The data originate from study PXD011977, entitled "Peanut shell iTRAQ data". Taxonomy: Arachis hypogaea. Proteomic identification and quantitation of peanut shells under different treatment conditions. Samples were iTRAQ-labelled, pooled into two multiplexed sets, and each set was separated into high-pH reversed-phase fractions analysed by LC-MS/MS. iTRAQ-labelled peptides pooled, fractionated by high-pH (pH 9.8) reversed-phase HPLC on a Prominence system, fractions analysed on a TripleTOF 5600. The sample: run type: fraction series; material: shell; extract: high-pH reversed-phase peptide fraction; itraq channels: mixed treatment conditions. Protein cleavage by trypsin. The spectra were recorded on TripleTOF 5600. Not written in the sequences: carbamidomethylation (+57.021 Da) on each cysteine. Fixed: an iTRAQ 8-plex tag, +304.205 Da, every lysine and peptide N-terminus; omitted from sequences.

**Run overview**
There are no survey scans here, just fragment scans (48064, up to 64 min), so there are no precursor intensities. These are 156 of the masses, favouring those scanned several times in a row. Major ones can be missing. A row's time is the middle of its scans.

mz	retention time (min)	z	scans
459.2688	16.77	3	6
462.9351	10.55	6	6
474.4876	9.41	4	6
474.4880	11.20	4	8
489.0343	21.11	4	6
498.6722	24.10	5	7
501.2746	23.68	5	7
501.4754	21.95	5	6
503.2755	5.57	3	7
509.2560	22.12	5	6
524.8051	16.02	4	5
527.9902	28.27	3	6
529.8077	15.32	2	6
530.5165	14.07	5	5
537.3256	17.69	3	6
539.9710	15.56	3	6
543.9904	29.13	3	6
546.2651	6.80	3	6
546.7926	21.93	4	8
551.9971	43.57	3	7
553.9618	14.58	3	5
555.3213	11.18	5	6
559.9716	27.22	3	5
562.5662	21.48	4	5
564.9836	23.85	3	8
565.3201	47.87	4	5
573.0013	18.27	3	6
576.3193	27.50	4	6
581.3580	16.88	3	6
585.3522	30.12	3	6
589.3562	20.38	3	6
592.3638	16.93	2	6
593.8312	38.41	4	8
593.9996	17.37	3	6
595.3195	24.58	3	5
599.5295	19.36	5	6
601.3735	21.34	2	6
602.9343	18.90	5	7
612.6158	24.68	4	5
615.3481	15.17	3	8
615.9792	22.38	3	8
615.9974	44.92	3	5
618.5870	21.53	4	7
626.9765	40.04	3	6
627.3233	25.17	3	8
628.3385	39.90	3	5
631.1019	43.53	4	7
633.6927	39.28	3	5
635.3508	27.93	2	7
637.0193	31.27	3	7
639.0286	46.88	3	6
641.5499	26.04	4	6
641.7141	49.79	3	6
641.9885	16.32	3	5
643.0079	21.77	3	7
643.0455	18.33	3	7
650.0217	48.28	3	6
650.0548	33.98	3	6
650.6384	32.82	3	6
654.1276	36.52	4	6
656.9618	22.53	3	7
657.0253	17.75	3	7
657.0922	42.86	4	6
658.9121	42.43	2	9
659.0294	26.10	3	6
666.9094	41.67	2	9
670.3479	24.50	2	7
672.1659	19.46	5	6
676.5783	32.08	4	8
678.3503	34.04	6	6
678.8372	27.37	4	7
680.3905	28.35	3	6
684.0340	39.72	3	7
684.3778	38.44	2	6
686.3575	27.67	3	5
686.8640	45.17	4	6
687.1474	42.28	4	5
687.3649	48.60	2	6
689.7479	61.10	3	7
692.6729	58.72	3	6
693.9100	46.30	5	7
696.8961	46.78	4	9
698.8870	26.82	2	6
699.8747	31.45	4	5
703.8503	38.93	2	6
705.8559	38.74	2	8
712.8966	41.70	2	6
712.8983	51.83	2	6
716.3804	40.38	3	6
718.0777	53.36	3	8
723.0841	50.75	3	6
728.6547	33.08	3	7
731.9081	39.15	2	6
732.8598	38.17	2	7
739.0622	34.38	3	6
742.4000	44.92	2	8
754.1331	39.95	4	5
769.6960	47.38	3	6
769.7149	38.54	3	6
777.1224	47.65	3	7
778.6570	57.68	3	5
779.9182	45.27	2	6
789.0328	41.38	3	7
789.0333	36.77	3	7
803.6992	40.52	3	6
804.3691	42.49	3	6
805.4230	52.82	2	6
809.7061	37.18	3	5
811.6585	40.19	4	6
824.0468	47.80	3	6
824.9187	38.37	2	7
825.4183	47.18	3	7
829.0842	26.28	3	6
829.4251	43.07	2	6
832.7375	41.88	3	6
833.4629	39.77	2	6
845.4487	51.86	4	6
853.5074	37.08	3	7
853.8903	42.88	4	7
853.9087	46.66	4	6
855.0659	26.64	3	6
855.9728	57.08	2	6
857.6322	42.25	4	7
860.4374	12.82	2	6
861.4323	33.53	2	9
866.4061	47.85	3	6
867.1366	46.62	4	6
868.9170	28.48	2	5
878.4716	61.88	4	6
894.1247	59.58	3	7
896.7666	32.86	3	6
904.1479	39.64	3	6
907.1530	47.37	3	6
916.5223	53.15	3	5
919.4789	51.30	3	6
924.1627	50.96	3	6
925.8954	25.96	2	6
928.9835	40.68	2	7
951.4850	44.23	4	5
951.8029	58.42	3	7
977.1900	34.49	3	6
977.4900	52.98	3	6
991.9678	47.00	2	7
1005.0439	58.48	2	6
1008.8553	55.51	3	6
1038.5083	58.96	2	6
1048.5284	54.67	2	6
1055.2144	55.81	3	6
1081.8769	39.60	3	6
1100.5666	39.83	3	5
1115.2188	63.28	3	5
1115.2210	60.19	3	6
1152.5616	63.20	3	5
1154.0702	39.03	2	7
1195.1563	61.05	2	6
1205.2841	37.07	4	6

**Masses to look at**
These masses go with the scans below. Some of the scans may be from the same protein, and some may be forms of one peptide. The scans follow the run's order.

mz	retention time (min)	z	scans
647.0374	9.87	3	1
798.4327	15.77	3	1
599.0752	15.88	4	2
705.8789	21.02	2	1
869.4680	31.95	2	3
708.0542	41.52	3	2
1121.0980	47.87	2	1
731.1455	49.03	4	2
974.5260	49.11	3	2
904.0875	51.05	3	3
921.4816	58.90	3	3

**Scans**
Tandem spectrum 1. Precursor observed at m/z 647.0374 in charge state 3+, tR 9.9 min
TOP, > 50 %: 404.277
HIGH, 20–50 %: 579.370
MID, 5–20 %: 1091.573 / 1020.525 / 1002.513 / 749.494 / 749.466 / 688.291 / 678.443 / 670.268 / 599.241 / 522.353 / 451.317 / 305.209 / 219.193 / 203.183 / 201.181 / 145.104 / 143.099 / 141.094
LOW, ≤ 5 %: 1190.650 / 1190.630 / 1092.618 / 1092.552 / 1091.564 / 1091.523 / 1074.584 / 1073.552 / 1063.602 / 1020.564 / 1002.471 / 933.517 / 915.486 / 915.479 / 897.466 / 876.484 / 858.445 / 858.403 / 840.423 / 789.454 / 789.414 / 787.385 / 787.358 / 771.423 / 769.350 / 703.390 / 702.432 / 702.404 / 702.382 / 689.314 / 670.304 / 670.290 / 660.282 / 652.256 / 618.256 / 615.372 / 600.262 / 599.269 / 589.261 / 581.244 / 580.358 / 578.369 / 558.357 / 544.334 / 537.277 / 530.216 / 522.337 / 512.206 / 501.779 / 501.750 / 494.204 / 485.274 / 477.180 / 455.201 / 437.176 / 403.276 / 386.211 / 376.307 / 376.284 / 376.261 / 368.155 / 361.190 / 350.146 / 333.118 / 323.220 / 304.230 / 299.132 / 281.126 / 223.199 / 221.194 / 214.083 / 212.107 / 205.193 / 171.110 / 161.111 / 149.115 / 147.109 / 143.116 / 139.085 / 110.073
What each peak is: 451.317: y1 | 522.353: y2 | 579.370: y3 | 678.443: y4 | 749.494: y5 | 404.277: b1 | 558.357: b3 | 615.372: b4 | 702.404: b5 | 789.454: b6 | 876.484: b7 | 1020.525: b9 | 1091.564: b10 | 1190.630: b11 | 771.423: b6-H2O | 915.486: b8-H2O | 1002.513: b9-H2O | 1073.552: b10-H2O | 376.284: a1 | 299.132: int PGGS
Putative peptide: VPGGSSSGSAVAVGAK
Assignment confidence: 0.99

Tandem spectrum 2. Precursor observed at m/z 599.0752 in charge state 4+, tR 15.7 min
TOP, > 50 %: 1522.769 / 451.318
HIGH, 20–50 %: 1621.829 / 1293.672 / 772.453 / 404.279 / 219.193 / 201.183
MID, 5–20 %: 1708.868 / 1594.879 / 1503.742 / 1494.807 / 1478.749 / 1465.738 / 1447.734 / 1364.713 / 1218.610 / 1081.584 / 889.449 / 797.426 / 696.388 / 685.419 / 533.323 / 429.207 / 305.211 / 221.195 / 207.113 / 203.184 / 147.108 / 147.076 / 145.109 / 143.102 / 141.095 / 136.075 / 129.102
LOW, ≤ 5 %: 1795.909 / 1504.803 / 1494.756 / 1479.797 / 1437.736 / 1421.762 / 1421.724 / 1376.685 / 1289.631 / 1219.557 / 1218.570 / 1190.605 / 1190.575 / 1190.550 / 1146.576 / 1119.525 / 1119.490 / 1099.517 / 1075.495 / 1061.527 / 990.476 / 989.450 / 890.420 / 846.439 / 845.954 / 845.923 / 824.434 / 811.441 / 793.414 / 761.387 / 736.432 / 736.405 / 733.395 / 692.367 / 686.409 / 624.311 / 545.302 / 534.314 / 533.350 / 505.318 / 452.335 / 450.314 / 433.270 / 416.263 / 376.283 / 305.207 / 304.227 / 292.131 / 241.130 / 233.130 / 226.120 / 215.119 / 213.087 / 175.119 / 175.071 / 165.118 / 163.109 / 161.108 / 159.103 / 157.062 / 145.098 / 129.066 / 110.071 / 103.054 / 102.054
What each peak is: 451.318: y1 | 685.419: y3 | 772.453: y4 | 404.279: b1 | 533.323: b2 | 696.388: b3 | 824.434: b4 | 1081.584: b6 | 1293.672: b8 | 1364.713: b9 | 1465.738: b10 | 733.395: b10 2+ | 1522.769: b11 | 1621.829: b12 | 811.441: b12 2+ | 1708.868: b13 | 1795.909: b14 | 1447.734: b10-H2O | 845.954: b13-H2O 2+ | 846.439: b13-NH3 2+ | 889.449: b14-H2O 2+ | 376.283: a1 | 147.076: int SS-CO | 157.062: int SS-H2O | 175.071: int SS | 213.087: int PD | 292.131: int YQ | 102.054: imm. E | 136.075: imm. Y | 305.211: cleaved tag
Putative peptide: VEYQTRPDATGVSSFK
Assignment confidence: 0.99

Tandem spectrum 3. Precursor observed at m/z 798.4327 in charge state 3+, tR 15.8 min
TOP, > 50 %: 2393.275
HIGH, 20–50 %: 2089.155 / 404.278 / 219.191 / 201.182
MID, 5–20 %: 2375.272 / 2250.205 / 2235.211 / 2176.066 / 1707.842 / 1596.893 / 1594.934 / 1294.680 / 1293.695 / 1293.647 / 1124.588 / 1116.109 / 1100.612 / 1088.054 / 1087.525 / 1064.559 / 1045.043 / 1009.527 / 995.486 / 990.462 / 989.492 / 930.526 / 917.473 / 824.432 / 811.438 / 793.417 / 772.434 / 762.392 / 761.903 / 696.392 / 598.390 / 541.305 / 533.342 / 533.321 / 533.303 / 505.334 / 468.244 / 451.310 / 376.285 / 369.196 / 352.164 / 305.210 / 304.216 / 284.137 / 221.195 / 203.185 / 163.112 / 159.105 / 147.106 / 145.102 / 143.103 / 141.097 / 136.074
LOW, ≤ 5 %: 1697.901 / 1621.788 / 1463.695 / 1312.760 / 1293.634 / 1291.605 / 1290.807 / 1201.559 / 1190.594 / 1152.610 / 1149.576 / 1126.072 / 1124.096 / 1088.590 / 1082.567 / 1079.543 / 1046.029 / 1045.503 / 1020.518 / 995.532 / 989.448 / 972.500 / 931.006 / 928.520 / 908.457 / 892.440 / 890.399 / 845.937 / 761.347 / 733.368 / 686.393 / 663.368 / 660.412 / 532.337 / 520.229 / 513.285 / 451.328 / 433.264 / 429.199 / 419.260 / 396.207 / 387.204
Same neutral mass as scan 2, in a different charge state and at about the same time. Recurring here: that scan's b1, b2, b3, b4, b8, b12 2+ and y1.
What each peak is: 451.310: y1 | 598.390: y2 | 1100.612: y8 | 1697.901: y13 | 931.006: y14 2+ | 995.532: y15 2+ | 404.278: b1 | 533.321: b2 | 696.392: b3 | 824.432: b4 | 541.305: b6 2+ | 1293.695: b8 | 761.903: b11 2+ | 811.438: b12 2+ | 1294.680: y10-H2O | 908.457: b5-NH3 | 1064.559: b6-NH3 | 845.937: b13-H2O 2+ | 376.285: a1 | 505.334: a2 | 136.074: imm. Y
Putative peptide: VEYQTRPDATGVSSFK
Assignment confidence: 0.99

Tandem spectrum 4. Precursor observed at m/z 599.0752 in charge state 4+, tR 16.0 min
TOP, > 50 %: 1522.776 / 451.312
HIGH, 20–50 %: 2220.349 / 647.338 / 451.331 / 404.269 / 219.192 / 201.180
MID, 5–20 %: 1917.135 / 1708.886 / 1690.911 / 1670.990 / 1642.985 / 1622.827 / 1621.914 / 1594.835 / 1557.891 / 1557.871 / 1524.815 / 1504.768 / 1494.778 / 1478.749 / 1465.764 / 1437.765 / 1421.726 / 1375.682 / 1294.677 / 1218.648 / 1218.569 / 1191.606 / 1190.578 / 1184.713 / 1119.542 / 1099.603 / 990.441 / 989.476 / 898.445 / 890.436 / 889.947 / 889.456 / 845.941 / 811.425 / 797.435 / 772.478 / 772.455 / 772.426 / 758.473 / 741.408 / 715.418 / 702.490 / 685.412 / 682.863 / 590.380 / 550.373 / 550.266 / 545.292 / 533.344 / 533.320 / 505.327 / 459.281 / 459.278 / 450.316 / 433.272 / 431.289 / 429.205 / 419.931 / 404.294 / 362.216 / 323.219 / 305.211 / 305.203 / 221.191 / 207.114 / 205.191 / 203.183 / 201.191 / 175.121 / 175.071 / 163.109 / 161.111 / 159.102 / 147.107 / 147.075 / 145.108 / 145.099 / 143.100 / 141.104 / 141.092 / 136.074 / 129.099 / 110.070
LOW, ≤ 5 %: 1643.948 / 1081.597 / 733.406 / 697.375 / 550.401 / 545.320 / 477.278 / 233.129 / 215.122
Same precursor as scan 2 and at about the same time. The peaks in common include scan 2's b6, b10, b11, b12 2+, b13, y1, y3 and y4.
What each peak is: 451.312: y1 | 685.412: y3 | 772.455: y4 | 533.320: b2 | 1081.597: b6 | 647.338: b8 2+ | 682.863: b9 2+ | 1465.764: b10 | 1522.776: b11 | 811.425: b12 2+ | 1708.886: b13 | 898.445: b14 2+ | 1294.677: y10-H2O | 1504.768: b11-H2O | 845.941: b13-H2O 2+ | 889.456: b14-H2O 2+ | 889.947: b14-NH3 2+ | 505.327: a2 | 1437.765: a10 | 1494.778: a11 | 136.074: imm. Y | 305.211: cleaved tag
Putative peptide: VEYQTRPDATGVSSFK
Assignment confidence: 0.99

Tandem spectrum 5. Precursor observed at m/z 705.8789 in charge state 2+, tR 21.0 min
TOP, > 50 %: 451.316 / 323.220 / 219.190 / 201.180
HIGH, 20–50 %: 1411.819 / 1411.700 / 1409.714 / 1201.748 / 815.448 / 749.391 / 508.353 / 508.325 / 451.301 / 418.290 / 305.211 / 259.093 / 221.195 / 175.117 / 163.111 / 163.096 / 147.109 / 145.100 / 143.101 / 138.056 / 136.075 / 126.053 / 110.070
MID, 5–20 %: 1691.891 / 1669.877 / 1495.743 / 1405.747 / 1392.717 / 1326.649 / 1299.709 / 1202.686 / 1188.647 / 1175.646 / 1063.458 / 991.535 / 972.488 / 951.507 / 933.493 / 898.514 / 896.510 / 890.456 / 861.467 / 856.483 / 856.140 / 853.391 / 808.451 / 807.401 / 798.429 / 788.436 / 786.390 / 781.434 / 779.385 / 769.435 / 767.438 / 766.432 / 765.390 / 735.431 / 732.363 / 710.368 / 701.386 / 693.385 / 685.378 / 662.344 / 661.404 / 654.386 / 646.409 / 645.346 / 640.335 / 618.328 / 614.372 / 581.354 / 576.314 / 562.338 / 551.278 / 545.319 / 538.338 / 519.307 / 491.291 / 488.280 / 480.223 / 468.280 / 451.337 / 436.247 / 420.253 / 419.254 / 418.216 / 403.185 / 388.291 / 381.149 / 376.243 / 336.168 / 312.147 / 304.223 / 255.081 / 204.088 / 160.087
What each peak is: no assignments
Putative peptide: no peptide assigned

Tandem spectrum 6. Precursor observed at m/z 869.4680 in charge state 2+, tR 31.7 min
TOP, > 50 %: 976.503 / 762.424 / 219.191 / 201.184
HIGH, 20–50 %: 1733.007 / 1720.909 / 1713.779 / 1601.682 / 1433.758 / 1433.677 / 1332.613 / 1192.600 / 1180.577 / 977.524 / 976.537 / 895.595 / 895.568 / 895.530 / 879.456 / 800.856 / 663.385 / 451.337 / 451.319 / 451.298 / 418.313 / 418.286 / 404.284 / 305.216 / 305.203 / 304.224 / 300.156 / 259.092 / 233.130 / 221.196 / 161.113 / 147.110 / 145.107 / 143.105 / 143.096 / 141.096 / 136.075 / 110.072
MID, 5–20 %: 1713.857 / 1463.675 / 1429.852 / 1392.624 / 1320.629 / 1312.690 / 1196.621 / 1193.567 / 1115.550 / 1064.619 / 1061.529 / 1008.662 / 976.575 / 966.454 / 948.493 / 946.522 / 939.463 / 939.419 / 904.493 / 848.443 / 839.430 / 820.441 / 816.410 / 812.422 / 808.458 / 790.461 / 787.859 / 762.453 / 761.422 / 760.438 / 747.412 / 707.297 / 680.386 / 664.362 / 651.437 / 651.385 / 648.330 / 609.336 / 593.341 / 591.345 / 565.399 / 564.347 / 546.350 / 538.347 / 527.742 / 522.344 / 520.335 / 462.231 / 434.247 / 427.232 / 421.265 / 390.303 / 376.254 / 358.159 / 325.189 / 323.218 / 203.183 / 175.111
What each peak is: 663.385: y5 | 879.456: y7 | 976.503: y8 | 1192.600: y10 | 1320.629: y11 | 546.350: b2 | 762.424: b4 | 946.522: b6 | 390.303: a1
Putative peptide: LQTDPSELEVFR
Assignment confidence: 0.90

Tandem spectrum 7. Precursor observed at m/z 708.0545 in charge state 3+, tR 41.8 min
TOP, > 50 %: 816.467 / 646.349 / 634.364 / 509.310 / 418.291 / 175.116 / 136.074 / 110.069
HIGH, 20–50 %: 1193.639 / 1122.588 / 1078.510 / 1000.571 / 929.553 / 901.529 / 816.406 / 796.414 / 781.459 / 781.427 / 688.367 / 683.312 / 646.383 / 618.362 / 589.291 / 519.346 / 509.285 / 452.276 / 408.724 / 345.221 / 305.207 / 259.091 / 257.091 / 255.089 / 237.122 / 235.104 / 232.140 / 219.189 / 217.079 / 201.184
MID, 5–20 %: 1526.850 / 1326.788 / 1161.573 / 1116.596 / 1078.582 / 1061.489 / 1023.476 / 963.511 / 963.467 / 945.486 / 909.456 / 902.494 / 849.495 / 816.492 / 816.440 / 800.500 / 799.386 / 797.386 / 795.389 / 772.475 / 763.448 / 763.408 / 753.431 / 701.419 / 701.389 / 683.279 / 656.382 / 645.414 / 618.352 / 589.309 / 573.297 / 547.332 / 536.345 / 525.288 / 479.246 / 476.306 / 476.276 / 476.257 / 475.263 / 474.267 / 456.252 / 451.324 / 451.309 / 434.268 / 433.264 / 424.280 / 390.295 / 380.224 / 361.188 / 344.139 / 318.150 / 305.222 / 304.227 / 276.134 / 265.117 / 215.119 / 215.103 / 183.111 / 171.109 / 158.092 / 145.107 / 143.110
What each peak is: 175.116: y1 | 683.312: y5 | 909.456: y7 | 1122.588: y9 | 1193.639: y10 | 452.276: b1 | 509.310: b2 | 646.349: b3 | 380.224: b4 2+ | 816.467: b5 | 929.553: b6 | 1000.571: b7 | 1326.788: b10 | 158.092: y1-NH3 | 424.280: a1 | 618.362: a3 | 110.069: imm. H | 136.074: imm. Y
Putative peptide: FGHLGLAVNLITYEDR
Assignment confidence: 0.99

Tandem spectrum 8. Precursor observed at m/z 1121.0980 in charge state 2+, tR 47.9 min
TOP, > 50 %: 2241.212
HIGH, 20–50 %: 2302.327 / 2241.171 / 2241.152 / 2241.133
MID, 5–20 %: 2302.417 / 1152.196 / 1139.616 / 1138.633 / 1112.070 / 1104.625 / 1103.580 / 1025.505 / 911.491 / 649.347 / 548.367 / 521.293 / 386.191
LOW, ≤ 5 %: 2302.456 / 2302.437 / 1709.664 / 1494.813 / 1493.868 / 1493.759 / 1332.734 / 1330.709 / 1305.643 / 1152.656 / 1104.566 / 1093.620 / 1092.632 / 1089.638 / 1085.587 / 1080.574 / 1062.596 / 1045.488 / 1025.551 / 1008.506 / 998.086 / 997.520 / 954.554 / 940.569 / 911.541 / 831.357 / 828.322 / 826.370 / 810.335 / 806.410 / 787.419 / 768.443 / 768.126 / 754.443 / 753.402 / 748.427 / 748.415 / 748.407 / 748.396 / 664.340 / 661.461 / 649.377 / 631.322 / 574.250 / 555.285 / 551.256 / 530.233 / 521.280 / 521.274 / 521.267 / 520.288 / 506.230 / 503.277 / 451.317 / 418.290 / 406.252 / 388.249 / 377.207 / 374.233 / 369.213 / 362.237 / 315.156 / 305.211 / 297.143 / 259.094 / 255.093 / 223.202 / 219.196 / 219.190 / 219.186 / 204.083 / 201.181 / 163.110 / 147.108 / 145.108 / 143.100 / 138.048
What each peak is: 551.256: y5 | 664.340: y6 | 806.410: y8 | 1103.580: y11 | 1330.709: y13 | 1493.759: y14 | 406.252: b1 | 521.293: b2 | 649.347: b3 | 748.415: b4 | 911.491: b5 | 1025.505: b6 | 1085.587: y11-H2O | 503.277: b2-H2O | 631.322: b3-H2O | 1008.506: b6-NH3 | 1305.643: b9-NH3 | 997.520: a6 | 1112.070: parent-H2O 2+ | 2241.171: parent | 305.211: cleaved tag
Putative peptide: TDQVYNIPSLAALSSAMR
Assignment confidence: 0.99

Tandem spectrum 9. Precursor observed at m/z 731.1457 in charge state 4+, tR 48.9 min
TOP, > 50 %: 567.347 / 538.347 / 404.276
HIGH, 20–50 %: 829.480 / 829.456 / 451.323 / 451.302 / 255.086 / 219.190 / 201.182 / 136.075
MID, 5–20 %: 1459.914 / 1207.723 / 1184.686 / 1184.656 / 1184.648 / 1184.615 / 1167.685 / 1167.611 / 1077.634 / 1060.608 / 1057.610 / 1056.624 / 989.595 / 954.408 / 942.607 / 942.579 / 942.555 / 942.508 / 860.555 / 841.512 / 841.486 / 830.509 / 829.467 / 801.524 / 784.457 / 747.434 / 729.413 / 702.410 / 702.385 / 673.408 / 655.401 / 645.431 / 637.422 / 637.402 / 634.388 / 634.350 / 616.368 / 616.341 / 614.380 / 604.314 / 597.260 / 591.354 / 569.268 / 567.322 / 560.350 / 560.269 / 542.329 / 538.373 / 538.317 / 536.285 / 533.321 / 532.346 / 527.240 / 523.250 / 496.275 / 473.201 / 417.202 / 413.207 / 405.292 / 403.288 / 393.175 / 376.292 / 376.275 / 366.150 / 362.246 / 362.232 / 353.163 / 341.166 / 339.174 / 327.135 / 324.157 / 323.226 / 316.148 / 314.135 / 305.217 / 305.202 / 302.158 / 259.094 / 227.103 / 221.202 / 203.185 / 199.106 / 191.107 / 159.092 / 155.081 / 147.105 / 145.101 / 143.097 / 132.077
What each peak is: 451.323: y1 | 538.347: y2 | 637.422: y3 | 841.512: y5 | 404.276: b1 | 567.347: b2 | 829.480: b4 | 942.555: b5 | 1056.624: b6 | 1184.656: b7 | 376.292: a1 | 702.410: a3 | 314.135: int PES | 324.157: int PPE | 136.075: imm. Y | 159.092: imm. W
Putative peptide: VYYVLNQPPESWSGGVGFVSK
Assignment confidence: 0.99

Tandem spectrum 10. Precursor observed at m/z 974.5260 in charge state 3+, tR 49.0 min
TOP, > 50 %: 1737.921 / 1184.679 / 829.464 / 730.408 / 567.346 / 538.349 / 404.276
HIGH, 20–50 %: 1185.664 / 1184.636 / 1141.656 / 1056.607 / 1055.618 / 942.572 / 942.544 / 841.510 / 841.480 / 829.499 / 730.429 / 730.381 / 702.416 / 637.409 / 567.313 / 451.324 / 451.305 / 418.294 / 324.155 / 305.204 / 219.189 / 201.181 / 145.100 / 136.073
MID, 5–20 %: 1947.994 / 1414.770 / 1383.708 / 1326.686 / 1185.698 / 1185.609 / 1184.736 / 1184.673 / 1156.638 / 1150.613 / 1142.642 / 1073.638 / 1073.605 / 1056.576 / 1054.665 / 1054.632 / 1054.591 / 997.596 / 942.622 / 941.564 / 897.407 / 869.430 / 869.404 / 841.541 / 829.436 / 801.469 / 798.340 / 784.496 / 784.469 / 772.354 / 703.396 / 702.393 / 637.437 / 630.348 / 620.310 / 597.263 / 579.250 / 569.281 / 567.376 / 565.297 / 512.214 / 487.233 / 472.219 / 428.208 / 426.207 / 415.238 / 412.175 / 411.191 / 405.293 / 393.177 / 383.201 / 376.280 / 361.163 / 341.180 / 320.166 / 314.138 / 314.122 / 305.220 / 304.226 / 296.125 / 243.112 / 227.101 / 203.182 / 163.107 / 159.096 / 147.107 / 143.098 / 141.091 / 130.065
Same neutral mass as scan 9, in a different charge state and at about the same time. Recurring here: scan 9's b4, b5, b6, b7, y1, y2, y3 and y5.
What each peak is: 451.324: y1 | 538.349: y2 | 637.409: y3 | 784.496: y4 | 841.510: y5 | 997.596: y7 | 1054.632: y8 | 1141.656: y9 | 1414.770: y11 | 1737.921: y14 | 404.276: b1 | 567.346: b2 | 730.408: b3 | 829.464: b4 | 942.572: b5 | 1056.607: b6 | 1184.673: b7 | 376.280: a1 | 702.416: a3 | 296.125: int PES-H2O | 314.138: int PES | 324.155: int PPE | 411.191: int PPES | 426.207: int YYV | 136.073: imm. Y
Putative peptide: VYYVLNQPPESWSGGVGFVSK
Assignment confidence: 0.99

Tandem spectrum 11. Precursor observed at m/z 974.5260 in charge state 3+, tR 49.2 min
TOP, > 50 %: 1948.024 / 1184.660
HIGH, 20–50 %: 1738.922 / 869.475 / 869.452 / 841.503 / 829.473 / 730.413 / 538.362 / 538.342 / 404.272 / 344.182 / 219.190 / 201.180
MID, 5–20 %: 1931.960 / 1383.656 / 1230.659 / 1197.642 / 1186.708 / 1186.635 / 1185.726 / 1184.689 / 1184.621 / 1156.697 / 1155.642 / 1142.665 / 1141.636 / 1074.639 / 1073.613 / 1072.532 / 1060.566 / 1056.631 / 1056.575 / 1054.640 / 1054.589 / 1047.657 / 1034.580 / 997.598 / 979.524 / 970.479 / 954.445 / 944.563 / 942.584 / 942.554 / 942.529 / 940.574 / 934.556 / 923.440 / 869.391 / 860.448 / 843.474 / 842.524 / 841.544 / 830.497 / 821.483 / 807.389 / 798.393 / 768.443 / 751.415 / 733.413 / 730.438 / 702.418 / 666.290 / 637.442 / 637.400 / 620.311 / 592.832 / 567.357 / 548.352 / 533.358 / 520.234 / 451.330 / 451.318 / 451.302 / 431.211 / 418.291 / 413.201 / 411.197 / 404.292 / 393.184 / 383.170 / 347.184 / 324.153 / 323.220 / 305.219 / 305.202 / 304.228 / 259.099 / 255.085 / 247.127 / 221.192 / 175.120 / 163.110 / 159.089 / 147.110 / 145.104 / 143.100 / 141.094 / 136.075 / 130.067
The same precursor as scan 10 and at about the same time. Recurring here: that scan's b4, b5, b7, y1, y2, y5, y7 and y9.
What each peak is: 451.318: y1 | 538.342: y2 | 841.503: y5 | 940.574: y6 | 997.598: y7 | 1141.636: y9 | 869.452: y14 2+ | 730.413: b3 | 829.473: b4 | 942.554: b5 | 1184.660: b7 | 860.448: y14-H2O 2+ | 702.418: a3 | 324.153: int PPE | 136.075: imm. Y | 159.089: imm. W
Putative peptide: VYYVLNQPPESWSGGVGFVSK
Assignment confidence: 0.99

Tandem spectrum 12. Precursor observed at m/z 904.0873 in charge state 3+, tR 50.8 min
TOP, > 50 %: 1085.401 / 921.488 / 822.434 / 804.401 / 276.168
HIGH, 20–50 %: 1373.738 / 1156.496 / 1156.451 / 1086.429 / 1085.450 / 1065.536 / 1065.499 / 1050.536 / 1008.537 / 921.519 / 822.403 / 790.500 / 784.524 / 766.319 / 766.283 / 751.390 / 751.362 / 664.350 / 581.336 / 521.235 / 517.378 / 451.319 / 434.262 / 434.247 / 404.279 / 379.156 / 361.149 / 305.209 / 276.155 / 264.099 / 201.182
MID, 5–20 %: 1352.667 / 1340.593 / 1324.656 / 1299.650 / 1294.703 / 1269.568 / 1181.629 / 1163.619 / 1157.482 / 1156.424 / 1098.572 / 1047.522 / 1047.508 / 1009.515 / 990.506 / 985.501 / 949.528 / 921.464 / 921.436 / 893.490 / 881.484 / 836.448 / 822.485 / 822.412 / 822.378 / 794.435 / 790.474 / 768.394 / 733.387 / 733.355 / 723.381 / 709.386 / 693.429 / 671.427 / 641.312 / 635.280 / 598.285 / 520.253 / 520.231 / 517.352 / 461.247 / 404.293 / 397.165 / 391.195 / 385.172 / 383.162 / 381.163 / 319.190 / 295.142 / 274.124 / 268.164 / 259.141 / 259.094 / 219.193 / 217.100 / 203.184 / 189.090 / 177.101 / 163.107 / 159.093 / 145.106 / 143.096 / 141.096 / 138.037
What each peak is: 276.168: y2 | 391.195: y3 | 520.231: y4 | 766.319: y6 | 1085.401: y9 | 1156.451: y10 | 1269.568: y11 | 635.280: y11 2+ | 1340.593: y12 | 434.262: b1 | 664.350: b3 | 751.390: b4 | 822.412: b5 | 921.488: b6 | 1008.537: b7 | 1065.536: b8 | 1299.650: b10 | 259.141: y2-NH3 | 733.355: b4-H2O | 804.401: b5-H2O | 990.506: b7-H2O | 1047.522: b8-H2O | 1352.667: b11-H2O | 893.490: a6
Putative peptide: ETESAVSGFSAALAGFDMDEDTR
Assignment confidence: 0.99

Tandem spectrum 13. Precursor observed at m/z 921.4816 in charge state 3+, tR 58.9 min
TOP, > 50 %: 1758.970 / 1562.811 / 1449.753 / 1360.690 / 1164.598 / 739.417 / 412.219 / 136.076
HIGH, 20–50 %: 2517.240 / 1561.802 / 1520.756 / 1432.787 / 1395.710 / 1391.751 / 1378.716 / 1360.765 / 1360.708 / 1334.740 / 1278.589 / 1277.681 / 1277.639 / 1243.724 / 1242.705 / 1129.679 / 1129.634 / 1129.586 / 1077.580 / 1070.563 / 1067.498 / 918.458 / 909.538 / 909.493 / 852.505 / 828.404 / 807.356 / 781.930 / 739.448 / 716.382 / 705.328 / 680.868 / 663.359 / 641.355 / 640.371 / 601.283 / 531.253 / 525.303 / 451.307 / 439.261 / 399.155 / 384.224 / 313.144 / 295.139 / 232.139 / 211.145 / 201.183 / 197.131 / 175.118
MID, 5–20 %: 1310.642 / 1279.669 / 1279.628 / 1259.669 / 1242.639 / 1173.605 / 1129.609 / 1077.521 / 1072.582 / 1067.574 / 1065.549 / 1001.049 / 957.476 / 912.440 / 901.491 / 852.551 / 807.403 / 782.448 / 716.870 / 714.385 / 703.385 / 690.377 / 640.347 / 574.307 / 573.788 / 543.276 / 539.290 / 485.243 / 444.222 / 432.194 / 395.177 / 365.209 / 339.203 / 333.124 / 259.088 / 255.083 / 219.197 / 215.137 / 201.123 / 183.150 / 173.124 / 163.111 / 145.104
What each peak is: 175.118: y1 | 232.139: y2 | 444.222: y4 | 531.253: y5 | 807.356: y7 | 1067.498: y9 | 1520.756: y13 | 640.371: b3 | 739.417: b4 | 852.505: b5 | 909.538: b6 | 1072.582: b7 | 1129.609: b8 | 1242.705: b9 | 395.177: y7-H2O 2+ | 918.458: y16-H2O 2+ | 136.076: imm. Y
Putative peptide: STFVIGYGLPLQDFLFESPDGR
Assignment confidence: 0.99

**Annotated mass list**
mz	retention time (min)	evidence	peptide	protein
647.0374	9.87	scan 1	VPGGSSSGSAVAVGAK	Amidase (A0A444XLJ1)
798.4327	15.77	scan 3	VEYQTRPDATGVSSFK	Dolichyl-diphosphooligosaccharide--protein glycosyltransferase subunit 1 (A0A445BCW2)
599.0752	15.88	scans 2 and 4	VEYQTRPDATGVSSFK	Dolichyl-diphosphooligosaccharide--protein glycosyltransferase subunit 1 (A0A445BCW2)
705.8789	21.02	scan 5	no label	-
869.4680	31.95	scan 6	LQTDPSELEVFR	Amidase (A0A444XLJ1)
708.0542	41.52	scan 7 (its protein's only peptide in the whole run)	FGHLGLAVNLITYEDR	RNA helicase (A0A445ABD6) (rests on one peptide)
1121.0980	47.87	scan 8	TDQVYNIPSLAALSSAMR	Amidase (A0A444XLJ1)
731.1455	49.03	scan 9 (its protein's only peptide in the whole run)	VYYVLNQPPESWSGGVGFVSK	NADH-cytochrome b5 reductase (A0A445CS99) (rests on one peptide)
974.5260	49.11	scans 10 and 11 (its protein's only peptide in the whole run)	VYYVLNQPPESWSGGVGFVSK	NADH-cytochrome b5 reductase (A0A445CS99) (rests on one peptide)
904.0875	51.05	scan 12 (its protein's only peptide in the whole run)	ETESAVSGFSAALAGFDMDEDTR	Protein ROOT HAIR DEFECTIVE 3 homolog (A0A444XDZ6) (rests on one peptide)
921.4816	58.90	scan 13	STFVIGYGLPLQDFLFESPDGR	Dolichyl-diphosphooligosaccharide--protein glycosyltransferase subunit 1 (A0A445BCW2)

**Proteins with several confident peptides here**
- Scans 1, 6 and 8: 3 peptides of Amidase (Ahy_B09g096594, A0A444XLJ1). These scans cover residues 122-137, 275-292 and 369-380 of its 450 residues.
- Scans 2, 3, 4 and 13: 2 peptides of Dolichyl-diphosphooligosaccharide--protein glycosyltransferase subunit 1 (Ahy_A09g041478, A0A445BCW2). These scans cover residues 269-284 and 334-355 of its 470 residues.